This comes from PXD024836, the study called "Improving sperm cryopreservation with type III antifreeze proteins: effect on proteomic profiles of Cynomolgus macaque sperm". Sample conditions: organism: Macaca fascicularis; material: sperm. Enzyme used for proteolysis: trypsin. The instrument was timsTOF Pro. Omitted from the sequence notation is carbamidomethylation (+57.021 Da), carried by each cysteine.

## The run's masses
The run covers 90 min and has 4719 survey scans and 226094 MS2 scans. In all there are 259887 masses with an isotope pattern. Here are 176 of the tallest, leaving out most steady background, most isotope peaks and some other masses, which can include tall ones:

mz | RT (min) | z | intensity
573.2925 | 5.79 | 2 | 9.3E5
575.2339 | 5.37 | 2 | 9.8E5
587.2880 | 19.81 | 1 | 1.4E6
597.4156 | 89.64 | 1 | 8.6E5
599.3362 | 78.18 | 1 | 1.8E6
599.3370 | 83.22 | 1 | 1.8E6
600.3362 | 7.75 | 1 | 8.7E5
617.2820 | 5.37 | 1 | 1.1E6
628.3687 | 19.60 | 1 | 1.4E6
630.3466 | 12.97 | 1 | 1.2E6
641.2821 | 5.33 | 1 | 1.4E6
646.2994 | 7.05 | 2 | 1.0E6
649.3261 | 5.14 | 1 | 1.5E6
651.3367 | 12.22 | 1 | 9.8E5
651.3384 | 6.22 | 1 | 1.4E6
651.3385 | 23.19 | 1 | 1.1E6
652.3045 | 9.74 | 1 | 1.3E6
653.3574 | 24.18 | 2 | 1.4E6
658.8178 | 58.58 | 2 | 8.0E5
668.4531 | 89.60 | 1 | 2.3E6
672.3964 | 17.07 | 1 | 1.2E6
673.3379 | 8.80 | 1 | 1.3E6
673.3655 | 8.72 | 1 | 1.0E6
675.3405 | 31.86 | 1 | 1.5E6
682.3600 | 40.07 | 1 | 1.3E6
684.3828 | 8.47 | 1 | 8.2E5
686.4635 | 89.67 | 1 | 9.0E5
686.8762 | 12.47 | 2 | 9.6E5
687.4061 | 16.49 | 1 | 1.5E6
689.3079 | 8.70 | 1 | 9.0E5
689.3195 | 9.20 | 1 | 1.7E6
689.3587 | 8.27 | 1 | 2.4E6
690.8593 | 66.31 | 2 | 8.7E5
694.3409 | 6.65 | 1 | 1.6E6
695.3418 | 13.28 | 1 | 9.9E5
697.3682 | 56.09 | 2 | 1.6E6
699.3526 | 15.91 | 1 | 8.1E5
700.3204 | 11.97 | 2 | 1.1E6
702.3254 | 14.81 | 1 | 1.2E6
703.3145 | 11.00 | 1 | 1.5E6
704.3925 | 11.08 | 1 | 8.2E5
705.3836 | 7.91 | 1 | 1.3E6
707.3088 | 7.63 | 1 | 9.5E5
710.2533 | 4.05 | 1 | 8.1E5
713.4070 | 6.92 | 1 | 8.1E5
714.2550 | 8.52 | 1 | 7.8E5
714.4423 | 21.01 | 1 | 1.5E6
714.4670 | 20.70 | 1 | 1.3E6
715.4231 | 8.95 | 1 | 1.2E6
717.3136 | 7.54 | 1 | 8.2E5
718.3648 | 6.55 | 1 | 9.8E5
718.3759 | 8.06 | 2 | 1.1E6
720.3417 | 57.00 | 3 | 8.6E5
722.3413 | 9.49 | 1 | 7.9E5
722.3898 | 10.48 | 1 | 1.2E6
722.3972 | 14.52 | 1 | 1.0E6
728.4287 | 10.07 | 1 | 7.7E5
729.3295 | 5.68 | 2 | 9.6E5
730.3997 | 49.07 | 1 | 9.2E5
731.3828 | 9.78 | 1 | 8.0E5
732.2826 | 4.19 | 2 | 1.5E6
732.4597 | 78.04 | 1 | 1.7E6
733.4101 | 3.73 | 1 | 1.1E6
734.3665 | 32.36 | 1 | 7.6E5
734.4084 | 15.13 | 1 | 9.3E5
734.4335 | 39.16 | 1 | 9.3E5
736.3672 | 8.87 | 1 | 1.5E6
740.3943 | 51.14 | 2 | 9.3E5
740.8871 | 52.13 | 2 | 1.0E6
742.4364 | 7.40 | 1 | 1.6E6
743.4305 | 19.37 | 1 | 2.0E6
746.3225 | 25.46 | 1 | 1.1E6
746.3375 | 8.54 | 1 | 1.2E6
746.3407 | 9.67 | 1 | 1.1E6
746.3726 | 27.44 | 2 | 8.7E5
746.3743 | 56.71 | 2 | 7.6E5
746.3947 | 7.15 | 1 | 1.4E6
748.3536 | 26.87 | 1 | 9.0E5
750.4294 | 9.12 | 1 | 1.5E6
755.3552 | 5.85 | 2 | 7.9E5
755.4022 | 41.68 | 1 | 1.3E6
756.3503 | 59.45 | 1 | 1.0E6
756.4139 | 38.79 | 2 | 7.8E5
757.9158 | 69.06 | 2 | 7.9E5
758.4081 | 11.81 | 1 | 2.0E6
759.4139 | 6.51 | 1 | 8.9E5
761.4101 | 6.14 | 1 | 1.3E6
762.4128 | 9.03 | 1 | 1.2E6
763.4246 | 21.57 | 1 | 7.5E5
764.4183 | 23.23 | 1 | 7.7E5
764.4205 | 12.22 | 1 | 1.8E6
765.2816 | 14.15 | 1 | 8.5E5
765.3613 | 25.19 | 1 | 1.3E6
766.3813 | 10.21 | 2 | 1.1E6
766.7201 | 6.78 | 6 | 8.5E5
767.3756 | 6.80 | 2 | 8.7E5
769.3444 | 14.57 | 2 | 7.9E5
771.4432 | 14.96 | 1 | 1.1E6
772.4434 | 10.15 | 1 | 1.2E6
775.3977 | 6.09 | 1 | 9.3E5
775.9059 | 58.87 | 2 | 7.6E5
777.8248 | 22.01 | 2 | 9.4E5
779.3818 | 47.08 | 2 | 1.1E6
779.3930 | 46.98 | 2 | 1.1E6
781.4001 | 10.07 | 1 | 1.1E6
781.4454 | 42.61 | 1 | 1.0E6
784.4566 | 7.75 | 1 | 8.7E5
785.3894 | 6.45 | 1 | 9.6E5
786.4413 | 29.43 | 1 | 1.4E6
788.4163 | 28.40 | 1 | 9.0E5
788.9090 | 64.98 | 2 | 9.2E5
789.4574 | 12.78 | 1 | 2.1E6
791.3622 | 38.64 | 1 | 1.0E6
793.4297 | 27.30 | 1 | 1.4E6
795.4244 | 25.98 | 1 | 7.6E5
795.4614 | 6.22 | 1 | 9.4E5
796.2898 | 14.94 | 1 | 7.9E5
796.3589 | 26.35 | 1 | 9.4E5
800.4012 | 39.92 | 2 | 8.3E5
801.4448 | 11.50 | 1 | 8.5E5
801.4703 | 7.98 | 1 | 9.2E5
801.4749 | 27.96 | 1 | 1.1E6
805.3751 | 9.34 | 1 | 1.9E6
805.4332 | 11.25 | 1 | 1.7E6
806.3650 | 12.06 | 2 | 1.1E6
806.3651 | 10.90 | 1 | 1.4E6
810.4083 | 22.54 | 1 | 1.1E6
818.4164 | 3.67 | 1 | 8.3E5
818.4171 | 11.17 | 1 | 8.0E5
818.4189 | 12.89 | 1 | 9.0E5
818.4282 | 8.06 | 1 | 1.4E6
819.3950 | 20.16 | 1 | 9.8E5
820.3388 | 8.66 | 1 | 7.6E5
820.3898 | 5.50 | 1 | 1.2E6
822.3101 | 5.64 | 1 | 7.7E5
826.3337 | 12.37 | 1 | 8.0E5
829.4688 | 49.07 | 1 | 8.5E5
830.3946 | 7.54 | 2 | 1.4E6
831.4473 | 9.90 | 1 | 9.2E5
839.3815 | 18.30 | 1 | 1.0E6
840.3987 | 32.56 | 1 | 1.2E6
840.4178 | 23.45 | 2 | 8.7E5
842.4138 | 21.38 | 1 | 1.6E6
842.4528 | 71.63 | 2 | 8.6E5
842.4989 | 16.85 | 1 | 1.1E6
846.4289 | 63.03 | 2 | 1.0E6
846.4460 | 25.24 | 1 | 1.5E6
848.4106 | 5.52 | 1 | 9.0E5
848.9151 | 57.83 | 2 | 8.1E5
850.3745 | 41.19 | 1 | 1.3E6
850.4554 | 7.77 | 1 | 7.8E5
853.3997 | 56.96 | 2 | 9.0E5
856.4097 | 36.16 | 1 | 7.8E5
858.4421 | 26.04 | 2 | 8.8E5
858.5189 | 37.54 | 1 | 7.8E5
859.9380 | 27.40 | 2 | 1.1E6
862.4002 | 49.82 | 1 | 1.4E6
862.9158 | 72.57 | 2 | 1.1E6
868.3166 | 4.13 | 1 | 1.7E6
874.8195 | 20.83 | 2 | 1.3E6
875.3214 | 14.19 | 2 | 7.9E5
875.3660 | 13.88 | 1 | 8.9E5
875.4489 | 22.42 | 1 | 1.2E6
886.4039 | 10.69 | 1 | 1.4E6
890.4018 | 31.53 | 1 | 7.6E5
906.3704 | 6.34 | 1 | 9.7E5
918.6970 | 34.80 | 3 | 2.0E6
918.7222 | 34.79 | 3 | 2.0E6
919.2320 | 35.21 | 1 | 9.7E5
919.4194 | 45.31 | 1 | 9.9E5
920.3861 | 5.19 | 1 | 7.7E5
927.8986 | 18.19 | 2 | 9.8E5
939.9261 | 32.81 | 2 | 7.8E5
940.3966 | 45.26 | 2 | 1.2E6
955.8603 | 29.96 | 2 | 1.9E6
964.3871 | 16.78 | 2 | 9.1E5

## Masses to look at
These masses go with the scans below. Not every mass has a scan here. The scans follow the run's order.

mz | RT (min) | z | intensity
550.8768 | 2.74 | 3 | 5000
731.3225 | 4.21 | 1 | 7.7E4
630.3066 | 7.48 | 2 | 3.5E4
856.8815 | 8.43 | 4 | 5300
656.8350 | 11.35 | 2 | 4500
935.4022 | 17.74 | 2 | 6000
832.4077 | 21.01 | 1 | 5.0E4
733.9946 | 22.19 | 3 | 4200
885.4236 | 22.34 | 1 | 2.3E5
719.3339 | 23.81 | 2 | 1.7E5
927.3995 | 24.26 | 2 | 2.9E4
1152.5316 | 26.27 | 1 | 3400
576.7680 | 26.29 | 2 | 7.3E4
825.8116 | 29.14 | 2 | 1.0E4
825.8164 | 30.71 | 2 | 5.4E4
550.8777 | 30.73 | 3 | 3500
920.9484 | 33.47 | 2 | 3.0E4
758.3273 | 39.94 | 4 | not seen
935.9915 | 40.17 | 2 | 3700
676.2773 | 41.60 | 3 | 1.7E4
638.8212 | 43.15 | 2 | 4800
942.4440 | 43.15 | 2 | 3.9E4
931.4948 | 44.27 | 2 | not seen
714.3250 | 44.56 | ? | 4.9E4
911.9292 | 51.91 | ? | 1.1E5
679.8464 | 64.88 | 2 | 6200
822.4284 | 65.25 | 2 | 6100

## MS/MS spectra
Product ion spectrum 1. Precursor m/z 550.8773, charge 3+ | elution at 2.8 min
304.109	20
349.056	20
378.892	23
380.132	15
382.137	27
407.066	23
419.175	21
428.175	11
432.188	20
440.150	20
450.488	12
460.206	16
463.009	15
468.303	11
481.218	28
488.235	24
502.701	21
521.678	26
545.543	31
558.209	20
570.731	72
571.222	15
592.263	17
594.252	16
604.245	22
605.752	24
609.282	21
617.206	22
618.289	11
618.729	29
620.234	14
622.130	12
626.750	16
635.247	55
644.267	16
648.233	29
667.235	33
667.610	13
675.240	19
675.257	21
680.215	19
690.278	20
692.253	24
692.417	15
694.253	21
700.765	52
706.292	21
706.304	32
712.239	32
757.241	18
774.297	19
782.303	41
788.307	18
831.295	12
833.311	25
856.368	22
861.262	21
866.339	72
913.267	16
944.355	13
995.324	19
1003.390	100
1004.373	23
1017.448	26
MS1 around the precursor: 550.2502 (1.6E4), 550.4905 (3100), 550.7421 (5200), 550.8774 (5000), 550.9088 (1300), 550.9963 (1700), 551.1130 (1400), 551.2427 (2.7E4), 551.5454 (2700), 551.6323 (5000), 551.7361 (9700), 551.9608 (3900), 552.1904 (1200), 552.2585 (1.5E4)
Fragment annotation: 592.263 y5, 706.304 y6, 866.339 y7, 1003.390 y8, 570.731 y9++, 635.247 y10++, 700.765 y11++, 782.303 y12++, 382.137 b3, 648.233 b5, 460.206 y4-H2O, 626.750 y10-NH3++, 692.253 y11-NH3++, 521.678 b8-NH3++, 304.109 int STD
Candidate: SYMEHHCNNSTDR
Certainty: 0.99

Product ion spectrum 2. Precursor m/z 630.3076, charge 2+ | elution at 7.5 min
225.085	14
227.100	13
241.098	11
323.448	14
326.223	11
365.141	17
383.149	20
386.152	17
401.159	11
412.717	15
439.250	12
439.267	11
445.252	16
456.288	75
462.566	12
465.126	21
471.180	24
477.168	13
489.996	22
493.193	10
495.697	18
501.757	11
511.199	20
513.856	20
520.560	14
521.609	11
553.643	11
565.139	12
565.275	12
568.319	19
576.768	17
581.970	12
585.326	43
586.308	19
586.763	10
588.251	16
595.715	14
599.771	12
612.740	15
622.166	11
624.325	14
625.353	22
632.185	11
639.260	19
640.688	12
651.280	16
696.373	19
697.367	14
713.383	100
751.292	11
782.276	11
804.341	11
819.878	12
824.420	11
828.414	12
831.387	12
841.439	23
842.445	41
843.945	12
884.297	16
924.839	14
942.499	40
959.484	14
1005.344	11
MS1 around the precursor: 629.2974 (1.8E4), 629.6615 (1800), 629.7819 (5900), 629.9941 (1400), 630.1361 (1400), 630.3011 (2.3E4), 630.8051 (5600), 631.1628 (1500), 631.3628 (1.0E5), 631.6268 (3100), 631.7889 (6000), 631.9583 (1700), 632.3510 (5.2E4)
Fragment annotation: 456.288 y4, 585.326 y5, 713.383 y6, 841.439 y7, 942.499 y8, 804.341 b7, 439.267 y4-NH3, 696.373 y6-NH3, 824.420 y7-NH3, 412.717 y7-NH3++, 401.159 b4-H2O
Candidate: ESTTQQEPALR
Certainty: 0.99

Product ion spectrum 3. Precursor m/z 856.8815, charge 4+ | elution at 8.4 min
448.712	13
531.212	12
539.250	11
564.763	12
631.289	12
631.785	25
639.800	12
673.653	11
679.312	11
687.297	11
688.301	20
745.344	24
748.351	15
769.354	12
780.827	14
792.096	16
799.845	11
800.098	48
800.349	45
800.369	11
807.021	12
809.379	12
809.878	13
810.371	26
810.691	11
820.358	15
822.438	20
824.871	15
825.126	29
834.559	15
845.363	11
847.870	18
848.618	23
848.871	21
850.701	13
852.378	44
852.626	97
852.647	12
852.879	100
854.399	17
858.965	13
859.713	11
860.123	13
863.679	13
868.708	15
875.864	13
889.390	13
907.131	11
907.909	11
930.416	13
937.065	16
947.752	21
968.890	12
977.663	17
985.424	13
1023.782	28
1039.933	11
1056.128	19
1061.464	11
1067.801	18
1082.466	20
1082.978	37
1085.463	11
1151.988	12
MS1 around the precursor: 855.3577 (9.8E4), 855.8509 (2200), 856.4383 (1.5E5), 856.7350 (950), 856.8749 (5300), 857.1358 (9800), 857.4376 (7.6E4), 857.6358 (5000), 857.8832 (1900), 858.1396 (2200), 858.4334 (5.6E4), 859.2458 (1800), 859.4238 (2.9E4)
Fragment annotation: 968.890 y16++, 1082.466 y18++, 810.371 y20+++, 631.289 b11++, 688.301 b12++, 809.379 b14++, 889.390 b15++, 850.701 b22+++, 679.312 b12-H2O++, 800.369 b14-H2O++, 852.378 p-H2O++++, 852.626 p-NH3++++, 531.212 int LECQ, 809.878 b14++ M+1, 852.879 p-NH3++++ M+1
Candidate: EVQTQHTTAQHNLECQASQDKDQEDLQSR
Certainty: 0.60

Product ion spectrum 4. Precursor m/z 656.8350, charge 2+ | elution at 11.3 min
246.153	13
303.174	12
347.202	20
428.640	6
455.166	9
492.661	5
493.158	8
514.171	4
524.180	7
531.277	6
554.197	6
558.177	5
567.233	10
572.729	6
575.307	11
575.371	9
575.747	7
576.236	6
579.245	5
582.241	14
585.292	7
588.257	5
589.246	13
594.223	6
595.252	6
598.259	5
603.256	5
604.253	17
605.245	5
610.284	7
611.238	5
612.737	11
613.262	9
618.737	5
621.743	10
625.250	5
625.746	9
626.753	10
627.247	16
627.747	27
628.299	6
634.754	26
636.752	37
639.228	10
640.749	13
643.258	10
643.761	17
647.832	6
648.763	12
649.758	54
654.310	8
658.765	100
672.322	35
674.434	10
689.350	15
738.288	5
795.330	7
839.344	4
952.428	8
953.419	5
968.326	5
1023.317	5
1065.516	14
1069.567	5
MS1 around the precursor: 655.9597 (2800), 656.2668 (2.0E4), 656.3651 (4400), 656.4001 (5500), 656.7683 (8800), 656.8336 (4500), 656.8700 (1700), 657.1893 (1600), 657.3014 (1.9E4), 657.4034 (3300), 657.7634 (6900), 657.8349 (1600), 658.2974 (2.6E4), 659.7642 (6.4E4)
Fragment annotation: none
Candidate: not identified

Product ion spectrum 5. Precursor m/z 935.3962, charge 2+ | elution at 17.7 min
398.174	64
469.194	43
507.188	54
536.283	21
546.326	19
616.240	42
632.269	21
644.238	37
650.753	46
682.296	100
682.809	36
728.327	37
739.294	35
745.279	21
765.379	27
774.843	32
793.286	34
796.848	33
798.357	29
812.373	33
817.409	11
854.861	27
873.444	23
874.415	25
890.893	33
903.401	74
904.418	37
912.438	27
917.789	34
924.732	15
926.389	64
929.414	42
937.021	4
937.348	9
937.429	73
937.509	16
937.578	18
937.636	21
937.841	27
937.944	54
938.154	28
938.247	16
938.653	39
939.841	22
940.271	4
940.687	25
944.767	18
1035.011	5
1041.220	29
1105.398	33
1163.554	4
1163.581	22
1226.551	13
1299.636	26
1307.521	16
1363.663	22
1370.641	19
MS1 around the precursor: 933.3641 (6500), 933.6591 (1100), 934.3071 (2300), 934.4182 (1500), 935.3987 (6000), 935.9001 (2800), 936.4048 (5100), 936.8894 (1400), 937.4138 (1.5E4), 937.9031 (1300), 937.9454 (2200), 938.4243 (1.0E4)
Fragment annotation: 536.283 y4, 765.379 y7, 937.429 y9, 1226.551 y12, 682.296 y13++, 507.188 b5, 644.238 b6, 745.279 b7, 1105.398 b11, 1370.641 y14-CH4SO, 616.240 a6, 903.401 p-CH4SO++, 926.389 p-H2O++
Candidate: SCTSAHTSTGDGTAM(+15.99)ITR
Certainty: 0.80

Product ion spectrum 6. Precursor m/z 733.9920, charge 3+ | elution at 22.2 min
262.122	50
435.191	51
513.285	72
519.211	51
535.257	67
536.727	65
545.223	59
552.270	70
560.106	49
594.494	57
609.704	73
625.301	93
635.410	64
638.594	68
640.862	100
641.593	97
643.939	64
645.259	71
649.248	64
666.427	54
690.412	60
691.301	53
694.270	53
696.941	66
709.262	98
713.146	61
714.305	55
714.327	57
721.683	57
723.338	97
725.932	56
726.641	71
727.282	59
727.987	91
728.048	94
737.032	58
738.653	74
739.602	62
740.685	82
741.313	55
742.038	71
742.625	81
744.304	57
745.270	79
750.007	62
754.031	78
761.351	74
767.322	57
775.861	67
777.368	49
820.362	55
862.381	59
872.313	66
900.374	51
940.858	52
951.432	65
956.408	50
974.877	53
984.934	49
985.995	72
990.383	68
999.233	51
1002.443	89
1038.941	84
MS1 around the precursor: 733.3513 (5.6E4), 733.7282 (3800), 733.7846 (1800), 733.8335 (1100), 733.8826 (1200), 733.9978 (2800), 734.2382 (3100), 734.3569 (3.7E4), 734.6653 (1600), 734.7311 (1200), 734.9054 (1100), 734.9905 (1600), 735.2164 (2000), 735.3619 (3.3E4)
Fragment annotation: none
Candidate: no peptide assigned

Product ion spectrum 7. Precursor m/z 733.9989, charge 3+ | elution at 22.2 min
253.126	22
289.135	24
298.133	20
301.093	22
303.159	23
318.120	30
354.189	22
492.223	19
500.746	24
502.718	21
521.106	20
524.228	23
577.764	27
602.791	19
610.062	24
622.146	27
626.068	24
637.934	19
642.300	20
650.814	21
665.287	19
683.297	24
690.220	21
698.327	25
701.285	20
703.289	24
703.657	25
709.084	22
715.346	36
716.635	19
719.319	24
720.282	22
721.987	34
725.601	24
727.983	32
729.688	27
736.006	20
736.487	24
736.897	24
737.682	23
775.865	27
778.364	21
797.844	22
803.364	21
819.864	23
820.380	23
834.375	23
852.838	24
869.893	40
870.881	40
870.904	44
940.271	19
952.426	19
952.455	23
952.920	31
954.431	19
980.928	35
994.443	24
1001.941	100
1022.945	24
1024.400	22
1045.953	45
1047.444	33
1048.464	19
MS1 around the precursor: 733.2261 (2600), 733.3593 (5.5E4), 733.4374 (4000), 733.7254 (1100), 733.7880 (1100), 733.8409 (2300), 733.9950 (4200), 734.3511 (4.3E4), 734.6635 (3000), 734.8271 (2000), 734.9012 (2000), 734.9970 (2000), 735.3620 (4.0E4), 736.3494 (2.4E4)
Fragment annotation: 1047.444 y9, 524.228 y9++, 650.814 y11++, 775.865 y13++, 869.893 y15++, 1001.941 y17++, 797.844 b14++, 318.120 y2-NH3, 642.300 y11-NH3++, 720.282 b7-NH3, 727.983 p-H2O+++
Candidate: QS(-18.01)TYTSSYPRPPSCALSCR
Certainty: 0.30
Other contenders: QST(-18.01)YTSSYPRPPSCALSCR, probability 0.05
The fragments leave the site open.

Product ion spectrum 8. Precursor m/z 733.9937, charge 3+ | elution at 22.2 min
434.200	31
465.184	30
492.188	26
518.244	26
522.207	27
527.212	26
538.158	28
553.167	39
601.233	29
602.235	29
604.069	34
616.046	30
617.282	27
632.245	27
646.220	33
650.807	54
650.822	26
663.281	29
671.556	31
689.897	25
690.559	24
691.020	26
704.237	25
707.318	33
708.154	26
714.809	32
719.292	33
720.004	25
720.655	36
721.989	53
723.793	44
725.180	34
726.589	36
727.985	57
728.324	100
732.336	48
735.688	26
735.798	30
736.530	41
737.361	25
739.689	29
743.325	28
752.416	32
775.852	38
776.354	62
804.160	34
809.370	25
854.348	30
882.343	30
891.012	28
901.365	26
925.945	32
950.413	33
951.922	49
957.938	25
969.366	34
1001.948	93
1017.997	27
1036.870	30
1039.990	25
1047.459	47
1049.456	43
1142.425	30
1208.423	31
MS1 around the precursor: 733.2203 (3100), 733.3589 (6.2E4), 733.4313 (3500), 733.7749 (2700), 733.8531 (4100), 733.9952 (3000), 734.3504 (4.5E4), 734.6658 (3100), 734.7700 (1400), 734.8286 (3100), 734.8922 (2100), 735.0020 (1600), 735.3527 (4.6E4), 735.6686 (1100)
Fragment annotation: 950.413 y8, 1047.459 y9, 650.822 y11++, 732.336 y12++, 775.852 y13++, 1001.948 y17++, 518.244 y4-NH3, 719.292 b7-H2O, 882.343 b8-H2O, 617.282 b11-NH3++, 727.985 p-H2O+++, 728.324 p-NH3+++, 776.354 y13++ M+1
Candidate: QS(-18.01)TYTSSYPRPPSCALSCR
Certainty: 0.30

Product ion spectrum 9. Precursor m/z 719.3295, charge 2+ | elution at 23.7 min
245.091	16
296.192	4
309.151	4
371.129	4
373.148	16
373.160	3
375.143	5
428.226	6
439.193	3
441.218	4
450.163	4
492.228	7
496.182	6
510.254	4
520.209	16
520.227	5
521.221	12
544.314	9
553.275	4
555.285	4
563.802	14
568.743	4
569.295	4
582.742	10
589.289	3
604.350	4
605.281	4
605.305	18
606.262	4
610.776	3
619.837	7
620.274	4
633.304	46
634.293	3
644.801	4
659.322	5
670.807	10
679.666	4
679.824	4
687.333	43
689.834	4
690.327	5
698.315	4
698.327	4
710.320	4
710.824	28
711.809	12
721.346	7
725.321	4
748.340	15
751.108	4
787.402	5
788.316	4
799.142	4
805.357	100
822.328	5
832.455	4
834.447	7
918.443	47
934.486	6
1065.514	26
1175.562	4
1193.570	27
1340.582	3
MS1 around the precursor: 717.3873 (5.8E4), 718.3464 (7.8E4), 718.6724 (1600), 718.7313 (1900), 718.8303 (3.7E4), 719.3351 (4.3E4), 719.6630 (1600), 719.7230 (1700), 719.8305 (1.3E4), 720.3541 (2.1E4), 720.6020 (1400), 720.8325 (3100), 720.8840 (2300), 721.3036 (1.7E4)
Fragment annotation: 748.340 y6, 918.443 y8, 1065.514 y9, 1193.570 y10, 1340.582 y11, 670.807 y11++, 245.091 b2, 373.148 b3, 520.227 b4, 633.304 b5, 690.327 b6, 805.357 b7, 1175.562 y10-H2O, 788.316 b7-NH3, 492.228 a4, 605.305 a5, 687.333 p-CH4SO++, 710.320 p-H2O++, 710.824 p-NH3++
Candidate: PM(+15.99)QFLGDEETVR
Certainty: 0.99

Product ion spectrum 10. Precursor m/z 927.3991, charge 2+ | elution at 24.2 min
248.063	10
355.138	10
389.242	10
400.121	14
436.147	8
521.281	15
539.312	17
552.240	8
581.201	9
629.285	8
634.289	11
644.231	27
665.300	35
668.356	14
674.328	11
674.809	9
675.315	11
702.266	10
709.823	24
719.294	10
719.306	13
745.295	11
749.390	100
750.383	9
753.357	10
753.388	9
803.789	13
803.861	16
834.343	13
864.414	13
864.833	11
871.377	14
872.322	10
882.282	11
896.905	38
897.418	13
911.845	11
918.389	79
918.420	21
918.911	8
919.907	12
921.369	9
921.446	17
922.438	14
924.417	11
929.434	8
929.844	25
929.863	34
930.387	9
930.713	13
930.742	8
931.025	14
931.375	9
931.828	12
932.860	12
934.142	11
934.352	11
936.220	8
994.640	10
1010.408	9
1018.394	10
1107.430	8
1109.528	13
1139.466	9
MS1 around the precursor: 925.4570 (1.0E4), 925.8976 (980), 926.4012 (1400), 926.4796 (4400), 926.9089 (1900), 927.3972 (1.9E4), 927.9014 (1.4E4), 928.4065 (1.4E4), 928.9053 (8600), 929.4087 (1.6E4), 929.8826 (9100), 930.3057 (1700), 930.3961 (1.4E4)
Fragment annotation: 749.390 y7, 864.414 y8, 921.446 y9, 1109.528 y11, 674.328 y13++, 753.357 y15++, 436.147 b4, 745.295 b7, 918.389 p-H2O++, 918.911 p-NH3++
Candidate: SCTSAHTSTGDGTAMITR
Certainty: 0.70

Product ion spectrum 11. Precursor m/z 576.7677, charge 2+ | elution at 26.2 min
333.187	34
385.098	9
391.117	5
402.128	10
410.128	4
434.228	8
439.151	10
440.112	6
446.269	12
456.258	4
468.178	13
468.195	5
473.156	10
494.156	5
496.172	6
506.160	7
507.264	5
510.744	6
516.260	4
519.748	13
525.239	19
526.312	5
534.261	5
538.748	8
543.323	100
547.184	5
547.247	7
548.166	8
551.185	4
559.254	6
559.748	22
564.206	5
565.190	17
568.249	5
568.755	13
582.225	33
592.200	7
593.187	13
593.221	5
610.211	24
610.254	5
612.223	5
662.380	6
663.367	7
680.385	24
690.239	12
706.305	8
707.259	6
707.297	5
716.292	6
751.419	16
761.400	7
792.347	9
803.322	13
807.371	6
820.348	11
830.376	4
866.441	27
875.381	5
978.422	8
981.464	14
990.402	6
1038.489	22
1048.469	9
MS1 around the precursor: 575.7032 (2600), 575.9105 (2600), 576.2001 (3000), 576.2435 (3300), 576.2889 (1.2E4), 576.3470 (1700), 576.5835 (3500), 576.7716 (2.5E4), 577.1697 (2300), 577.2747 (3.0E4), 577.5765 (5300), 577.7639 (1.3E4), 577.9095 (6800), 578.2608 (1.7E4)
Fragment annotation: 333.187 y2, 446.269 y3, 543.323 y4, 680.385 y5, 751.419 y6, 866.441 y7, 981.464 y8, 1038.489 y9, 519.748 y9++, 402.128 b4, 473.156 b5, 610.211 b6, 707.259 b7, 820.348 b8, 510.744 y9-H2O++, 385.098 b4-NH3, 592.200 b6-H2O, 593.187 b6-NH3, 690.239 b7-NH3, 803.322 b8-NH3, 568.249 p-NH3++, 439.151 int DDAH
Candidate: NGDDAHPLWK
Certainty: 0.99

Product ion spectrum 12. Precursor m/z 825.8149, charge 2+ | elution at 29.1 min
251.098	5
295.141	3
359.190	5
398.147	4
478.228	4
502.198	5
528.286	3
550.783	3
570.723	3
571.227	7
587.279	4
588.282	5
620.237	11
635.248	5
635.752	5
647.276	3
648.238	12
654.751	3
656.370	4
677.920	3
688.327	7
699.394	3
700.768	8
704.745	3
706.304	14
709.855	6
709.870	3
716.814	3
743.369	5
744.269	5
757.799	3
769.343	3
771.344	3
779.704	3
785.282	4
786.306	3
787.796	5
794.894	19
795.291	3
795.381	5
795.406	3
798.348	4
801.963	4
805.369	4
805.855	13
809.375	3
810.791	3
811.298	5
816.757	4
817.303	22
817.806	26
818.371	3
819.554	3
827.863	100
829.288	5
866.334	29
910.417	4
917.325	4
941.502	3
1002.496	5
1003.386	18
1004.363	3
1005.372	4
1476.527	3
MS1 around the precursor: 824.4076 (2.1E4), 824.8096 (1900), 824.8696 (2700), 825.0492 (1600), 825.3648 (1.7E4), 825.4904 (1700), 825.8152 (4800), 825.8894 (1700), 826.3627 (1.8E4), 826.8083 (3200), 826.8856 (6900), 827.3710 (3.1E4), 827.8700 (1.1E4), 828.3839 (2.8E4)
Same neutral mass as scan 1, at another charge, but 26 min later. The peaks in common include that scan's b5, y6, y7, y8, y9++, y10++ and y11++.
Fragment annotation: 706.304 y6, 866.334 y7, 1003.386 y8, 502.198 y8++, 570.723 y9++, 635.248 y10++, 700.768 y11++, 251.098 b2, 648.238 b5, 817.303 p-NH3++, 398.147 int MEH, 635.752 y10++ M+1, 817.806 p-NH3++ M+1
Candidate: SYMEHHCNNSTDR
Certainty: 0.99

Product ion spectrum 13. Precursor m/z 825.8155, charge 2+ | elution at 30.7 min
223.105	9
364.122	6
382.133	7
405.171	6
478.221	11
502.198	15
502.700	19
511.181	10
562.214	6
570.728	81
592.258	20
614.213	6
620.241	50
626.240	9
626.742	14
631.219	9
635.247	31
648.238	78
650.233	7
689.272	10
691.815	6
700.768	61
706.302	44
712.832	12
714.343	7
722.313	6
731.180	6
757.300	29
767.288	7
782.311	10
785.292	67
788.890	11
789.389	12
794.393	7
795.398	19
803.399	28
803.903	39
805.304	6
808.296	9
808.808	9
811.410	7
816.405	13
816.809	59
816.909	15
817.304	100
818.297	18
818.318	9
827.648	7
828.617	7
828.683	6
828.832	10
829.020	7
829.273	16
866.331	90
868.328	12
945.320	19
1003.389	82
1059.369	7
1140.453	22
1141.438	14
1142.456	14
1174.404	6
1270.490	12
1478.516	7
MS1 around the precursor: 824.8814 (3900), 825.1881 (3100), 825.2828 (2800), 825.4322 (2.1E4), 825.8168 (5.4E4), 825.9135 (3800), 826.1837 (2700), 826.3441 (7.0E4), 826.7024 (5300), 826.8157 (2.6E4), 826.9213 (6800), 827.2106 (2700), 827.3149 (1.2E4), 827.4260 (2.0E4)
The same precursor as scan 12, but 2 min later. Shared peaks include scan 12's b5, y6, y7, y8, y8++, y9++, y10++ and y11++.
Fragment annotation: 478.221 y4, 592.258 y5, 706.302 y6, 866.331 y7, 1003.389 y8, 502.198 y8++, 1140.453 y9, 570.728 y9++, 635.247 y10++, 700.768 y11++, 382.133 b3, 511.181 b4, 648.238 b5, 785.292 b6, 945.320 b7, 1059.369 b8, 689.272 y6-NH3, 562.214 y9-NH3++, 626.240 y10-H2O++, 626.742 y10-NH3++, 767.288 b6-H2O, 223.105 a2, 620.241 a5, 757.300 a6, 816.809 p-H2O++, 817.304 p-NH3++, 502.700 y8++ M+1
Candidate: SYMEHHCNNSTDR
Certainty: 0.99

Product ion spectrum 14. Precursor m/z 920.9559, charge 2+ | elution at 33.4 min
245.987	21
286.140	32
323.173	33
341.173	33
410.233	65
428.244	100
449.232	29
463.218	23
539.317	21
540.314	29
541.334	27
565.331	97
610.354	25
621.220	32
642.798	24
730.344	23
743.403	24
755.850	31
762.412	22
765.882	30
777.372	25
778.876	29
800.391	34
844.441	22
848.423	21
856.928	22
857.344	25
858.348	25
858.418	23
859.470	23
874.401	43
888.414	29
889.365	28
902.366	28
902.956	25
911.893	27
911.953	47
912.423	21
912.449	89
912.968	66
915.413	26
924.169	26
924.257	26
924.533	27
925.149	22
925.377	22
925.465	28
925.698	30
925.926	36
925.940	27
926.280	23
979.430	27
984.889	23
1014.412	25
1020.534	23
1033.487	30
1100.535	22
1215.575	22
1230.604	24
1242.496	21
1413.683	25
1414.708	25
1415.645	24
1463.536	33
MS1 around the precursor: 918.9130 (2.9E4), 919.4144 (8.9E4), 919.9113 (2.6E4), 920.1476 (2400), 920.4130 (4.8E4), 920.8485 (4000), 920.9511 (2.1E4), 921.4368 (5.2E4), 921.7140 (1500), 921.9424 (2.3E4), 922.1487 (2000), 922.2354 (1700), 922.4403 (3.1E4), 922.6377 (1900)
Fragment annotation: 428.244 y4, 541.334 y5, 1413.683 b12, 410.233 y4-H2O, 610.354 y6-H2O, 1230.604 y11-H2O, 1033.487 b9-NH3, 911.953 p-H2O++, 912.449 p-NH3++
Candidate: ERPPLPACEYSLPSPK
Certainty: 0.60

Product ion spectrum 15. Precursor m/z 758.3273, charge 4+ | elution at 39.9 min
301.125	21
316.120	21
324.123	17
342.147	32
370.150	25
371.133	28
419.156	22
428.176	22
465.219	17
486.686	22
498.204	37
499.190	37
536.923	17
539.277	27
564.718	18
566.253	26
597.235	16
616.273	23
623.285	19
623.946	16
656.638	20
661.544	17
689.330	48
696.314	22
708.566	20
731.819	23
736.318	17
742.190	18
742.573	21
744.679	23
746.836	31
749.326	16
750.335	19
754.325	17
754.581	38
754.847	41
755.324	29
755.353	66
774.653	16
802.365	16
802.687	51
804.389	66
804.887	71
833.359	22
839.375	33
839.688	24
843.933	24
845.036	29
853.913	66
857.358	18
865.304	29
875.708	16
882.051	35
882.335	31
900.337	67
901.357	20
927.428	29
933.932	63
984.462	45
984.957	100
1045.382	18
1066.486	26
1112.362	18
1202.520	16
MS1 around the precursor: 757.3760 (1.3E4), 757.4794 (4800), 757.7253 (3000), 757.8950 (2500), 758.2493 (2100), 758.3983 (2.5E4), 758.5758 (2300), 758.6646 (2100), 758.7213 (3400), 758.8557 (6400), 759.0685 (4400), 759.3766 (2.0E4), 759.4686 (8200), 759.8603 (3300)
Fragment annotation: 539.277 y4, 927.428 y7, 689.330 y11++, 754.847 y12++, 804.389 y13++, 853.913 y14++, 933.932 y15++, 984.462 y16++, 656.638 y16+++, 661.544 y22++++, 900.337 b8, 370.150 b3-H2O, 371.133 b3-NH3, 498.204 b4-H2O, 499.190 b4-NH3, 882.335 b8-H2O, 1045.382 b9-H2O, 755.353 y12++ M+1, 804.887 y13++ M+1, 984.957 y16++ M+1
Candidate: NSWQEGDT(-18.01)YTCVVMHEALHNHYTQK
Certainty: 0.25
Other contenders: NSWQE(-18.01)GDTYTCVVMHEALHNHYTQK, probability 0.25; NSWQEGD(-18.01)TYTCVVMHEALHNHYTQK, probability 0.15; NS(-18.01)WQEGDTYTCVVMHEALHNHYTQK, probability 0.15
The fragments leave the site open.

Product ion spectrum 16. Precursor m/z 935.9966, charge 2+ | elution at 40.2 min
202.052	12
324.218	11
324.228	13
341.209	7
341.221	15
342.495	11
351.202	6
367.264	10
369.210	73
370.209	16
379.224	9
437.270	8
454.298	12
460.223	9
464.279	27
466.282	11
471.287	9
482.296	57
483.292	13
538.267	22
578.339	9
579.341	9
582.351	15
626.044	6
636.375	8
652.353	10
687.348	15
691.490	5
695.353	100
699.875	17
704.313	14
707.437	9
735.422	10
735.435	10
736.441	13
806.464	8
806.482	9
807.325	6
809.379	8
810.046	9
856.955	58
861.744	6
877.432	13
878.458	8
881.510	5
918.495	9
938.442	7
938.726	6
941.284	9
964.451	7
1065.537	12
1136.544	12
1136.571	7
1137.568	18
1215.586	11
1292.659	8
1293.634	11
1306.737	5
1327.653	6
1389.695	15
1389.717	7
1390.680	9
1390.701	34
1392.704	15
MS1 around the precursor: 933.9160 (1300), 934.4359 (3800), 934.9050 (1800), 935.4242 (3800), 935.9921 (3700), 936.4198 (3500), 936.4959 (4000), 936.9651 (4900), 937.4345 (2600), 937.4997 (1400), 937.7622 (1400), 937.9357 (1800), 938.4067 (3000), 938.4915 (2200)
Fragment annotation: 538.267 y4, 1065.537 y9, 1136.571 y10, 1292.659 y12, 1389.717 y13, 695.353 y13++, 856.955 y16++, 369.210 b4, 482.296 b5, 579.341 b6, 636.375 b7, 735.435 b8, 806.482 b9, 351.202 b4-H2O, 464.279 b5-H2O, 341.221 a4, 324.228 int PIL
Candidate: SAPILPGVATSPELPEHR
Certainty: 0.90

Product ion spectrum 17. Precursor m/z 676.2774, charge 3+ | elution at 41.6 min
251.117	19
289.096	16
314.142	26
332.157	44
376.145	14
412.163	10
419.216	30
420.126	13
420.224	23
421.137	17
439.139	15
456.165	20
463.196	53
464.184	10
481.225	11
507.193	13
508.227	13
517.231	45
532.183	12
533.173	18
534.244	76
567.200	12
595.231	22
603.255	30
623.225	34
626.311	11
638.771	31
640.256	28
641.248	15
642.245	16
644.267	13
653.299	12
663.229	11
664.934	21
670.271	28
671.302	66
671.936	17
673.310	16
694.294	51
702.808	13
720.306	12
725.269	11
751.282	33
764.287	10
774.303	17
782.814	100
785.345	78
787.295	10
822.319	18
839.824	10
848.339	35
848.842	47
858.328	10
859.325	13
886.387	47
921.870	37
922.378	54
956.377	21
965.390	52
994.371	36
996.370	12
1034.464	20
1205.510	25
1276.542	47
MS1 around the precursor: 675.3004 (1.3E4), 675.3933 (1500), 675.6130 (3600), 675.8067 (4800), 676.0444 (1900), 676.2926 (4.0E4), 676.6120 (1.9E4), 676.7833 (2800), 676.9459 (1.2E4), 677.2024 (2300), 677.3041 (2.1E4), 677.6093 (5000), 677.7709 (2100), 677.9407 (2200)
Fragment annotation: none
Candidate: unassigned

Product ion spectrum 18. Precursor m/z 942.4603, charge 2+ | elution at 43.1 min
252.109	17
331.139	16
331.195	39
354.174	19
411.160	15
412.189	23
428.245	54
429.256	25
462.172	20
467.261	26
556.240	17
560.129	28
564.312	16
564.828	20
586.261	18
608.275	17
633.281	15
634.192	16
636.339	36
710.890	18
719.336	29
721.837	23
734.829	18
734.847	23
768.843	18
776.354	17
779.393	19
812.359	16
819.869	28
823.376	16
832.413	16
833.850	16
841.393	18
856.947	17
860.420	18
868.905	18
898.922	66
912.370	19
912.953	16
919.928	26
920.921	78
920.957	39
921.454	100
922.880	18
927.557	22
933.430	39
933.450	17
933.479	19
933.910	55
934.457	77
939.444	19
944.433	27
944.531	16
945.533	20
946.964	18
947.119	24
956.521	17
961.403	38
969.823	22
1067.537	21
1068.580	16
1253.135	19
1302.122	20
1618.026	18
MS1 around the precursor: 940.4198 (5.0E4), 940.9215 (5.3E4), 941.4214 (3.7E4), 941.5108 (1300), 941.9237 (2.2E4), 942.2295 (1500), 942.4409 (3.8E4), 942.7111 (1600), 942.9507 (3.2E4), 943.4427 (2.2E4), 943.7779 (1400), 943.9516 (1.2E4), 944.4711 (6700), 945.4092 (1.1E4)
Fragment annotation: none
Candidate: unknown

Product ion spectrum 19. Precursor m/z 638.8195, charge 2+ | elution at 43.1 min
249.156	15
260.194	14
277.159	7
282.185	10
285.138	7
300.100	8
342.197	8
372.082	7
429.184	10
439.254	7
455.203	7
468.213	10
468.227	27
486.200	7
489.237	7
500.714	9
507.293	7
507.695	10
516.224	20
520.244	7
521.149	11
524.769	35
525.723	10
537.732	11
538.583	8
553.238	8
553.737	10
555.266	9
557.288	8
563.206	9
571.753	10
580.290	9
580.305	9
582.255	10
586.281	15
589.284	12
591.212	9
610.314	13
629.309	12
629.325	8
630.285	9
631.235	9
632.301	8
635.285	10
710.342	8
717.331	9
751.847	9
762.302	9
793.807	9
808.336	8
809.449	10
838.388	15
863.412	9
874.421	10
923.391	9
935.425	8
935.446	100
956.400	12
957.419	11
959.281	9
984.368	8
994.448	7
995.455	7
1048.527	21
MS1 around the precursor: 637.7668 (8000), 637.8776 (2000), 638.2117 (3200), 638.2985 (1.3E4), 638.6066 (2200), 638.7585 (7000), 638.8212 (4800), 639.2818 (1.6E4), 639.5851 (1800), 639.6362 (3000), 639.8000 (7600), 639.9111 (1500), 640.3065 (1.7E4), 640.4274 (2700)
Fragment annotation: 557.288 y4, 838.388 y7, 935.446 y8, 468.227 y8++, 1048.527 y9, 524.769 y9++, 589.284 y10++, 342.197 b3, 439.254 b4, 580.290 y10-H2O++, 516.224 int PSGHH, 629.309 int PSGHHL
Candidate: VELPSGHHLCK
Certainty: 0.99

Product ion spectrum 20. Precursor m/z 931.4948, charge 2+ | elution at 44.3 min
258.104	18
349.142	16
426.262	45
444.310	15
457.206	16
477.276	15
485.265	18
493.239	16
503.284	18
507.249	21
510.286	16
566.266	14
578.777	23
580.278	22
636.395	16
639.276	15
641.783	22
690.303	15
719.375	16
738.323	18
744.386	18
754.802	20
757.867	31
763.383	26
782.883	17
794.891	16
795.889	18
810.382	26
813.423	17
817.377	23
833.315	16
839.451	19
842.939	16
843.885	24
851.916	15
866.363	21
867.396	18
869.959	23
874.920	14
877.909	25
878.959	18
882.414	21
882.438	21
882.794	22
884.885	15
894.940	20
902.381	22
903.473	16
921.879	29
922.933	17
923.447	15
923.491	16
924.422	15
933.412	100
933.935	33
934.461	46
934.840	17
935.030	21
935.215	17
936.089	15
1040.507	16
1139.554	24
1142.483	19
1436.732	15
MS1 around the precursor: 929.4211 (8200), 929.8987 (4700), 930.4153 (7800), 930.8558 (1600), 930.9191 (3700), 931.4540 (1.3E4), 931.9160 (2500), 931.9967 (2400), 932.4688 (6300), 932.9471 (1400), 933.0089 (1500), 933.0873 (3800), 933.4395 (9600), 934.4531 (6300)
Fragment annotation: 1040.507 y9, 1139.554 y10, 1436.732 y13, 839.451 y15++, 426.262 b4, 636.395 b6, 744.386 b14++
Candidate: PSLKPLSVSYDQATSLR
Certainty: 0.80

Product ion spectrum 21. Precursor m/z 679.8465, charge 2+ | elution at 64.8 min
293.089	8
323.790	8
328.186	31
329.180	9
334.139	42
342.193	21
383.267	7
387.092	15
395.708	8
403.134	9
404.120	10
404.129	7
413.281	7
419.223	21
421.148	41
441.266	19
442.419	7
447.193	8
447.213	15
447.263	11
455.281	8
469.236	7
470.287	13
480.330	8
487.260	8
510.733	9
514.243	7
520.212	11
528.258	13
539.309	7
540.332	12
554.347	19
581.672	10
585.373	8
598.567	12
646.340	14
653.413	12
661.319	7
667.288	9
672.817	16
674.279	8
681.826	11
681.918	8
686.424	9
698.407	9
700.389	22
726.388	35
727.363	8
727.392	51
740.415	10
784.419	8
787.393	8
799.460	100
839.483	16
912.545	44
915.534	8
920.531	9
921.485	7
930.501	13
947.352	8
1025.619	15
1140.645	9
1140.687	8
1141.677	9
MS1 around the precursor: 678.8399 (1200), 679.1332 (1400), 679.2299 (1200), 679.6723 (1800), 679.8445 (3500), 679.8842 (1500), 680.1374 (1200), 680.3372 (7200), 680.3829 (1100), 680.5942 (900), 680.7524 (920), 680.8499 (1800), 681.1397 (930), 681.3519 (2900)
Fragment annotation: 293.089 y2, 421.148 y3, 520.212 y4, 328.186 b3, 441.266 b4, 554.347 b5, 726.388 b7, 839.483 b8, 403.134 y3-H2O, 404.120 y3-NH3, 920.531 b9-H2O, 698.407 a7
Candidate: VVELLGDIVQNC
Certainty: 0.99

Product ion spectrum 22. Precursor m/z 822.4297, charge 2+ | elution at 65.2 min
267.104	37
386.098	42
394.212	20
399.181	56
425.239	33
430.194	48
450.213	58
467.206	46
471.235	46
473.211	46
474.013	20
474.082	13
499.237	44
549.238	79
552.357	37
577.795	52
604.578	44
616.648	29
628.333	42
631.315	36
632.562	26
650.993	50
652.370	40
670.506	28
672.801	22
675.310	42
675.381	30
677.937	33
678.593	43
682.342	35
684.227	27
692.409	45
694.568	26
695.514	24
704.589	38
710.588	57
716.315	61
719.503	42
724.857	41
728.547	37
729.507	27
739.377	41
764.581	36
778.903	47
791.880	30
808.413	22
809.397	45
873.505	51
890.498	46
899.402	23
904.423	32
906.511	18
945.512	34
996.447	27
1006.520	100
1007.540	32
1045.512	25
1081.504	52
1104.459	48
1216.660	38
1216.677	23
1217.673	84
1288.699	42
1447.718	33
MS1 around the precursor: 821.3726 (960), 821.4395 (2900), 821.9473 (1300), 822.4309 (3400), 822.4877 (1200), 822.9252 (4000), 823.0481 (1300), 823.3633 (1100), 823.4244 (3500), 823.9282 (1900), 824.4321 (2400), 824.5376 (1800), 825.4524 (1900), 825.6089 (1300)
Fragment annotation: 1006.520 y9, 1216.677 y11, 1447.718 y13, 739.377 b7, 899.402 b8, 996.447 b9
Candidate: PVCAPITCPPPPIPK
Certainty: 0.70

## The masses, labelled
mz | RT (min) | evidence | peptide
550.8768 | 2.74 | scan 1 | SYMEHHCNNSTDR
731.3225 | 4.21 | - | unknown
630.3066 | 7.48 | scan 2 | ESTTQQEPALR
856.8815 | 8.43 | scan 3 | EVQTQHTTAQHNLECQASQDKDQEDLQSR (uncertain)
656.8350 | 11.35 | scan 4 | unknown
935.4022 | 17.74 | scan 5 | SCTSAHTSTGDGTAM(+15.99)ITR (uncertain)
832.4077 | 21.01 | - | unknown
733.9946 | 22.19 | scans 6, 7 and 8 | QS(-18.01)TYTSSYPRPPSCALSCR (only a guess)
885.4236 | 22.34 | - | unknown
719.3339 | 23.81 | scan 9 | PM(+15.99)QFLGDEETVR
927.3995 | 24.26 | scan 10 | SCTSAHTSTGDGTAMITR (uncertain)
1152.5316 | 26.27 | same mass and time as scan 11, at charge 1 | NGDDAHPLWK
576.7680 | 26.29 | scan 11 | NGDDAHPLWK
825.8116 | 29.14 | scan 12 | SYMEHHCNNSTDR
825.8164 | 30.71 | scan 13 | SYMEHHCNNSTDR
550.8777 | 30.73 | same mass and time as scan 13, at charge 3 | SYMEHHCNNSTDR
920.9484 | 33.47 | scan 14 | ERPPLPACEYSLPSPK (uncertain)
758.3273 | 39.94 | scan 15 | NSWQEGDT(-18.01)YTCVVMHEALHNHYTQK (site uncertain)
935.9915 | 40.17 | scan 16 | SAPILPGVATSPELPEHR
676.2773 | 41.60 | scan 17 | unknown
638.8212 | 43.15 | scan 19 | VELPSGHHLCK
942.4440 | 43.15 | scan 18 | unknown
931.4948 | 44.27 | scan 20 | PSLKPLSVSYDQATSLR (uncertain)
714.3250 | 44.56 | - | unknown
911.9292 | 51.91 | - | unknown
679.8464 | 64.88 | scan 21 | VVELLGDIVQNC
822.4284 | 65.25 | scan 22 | PVCAPITCPPPPIPK (uncertain)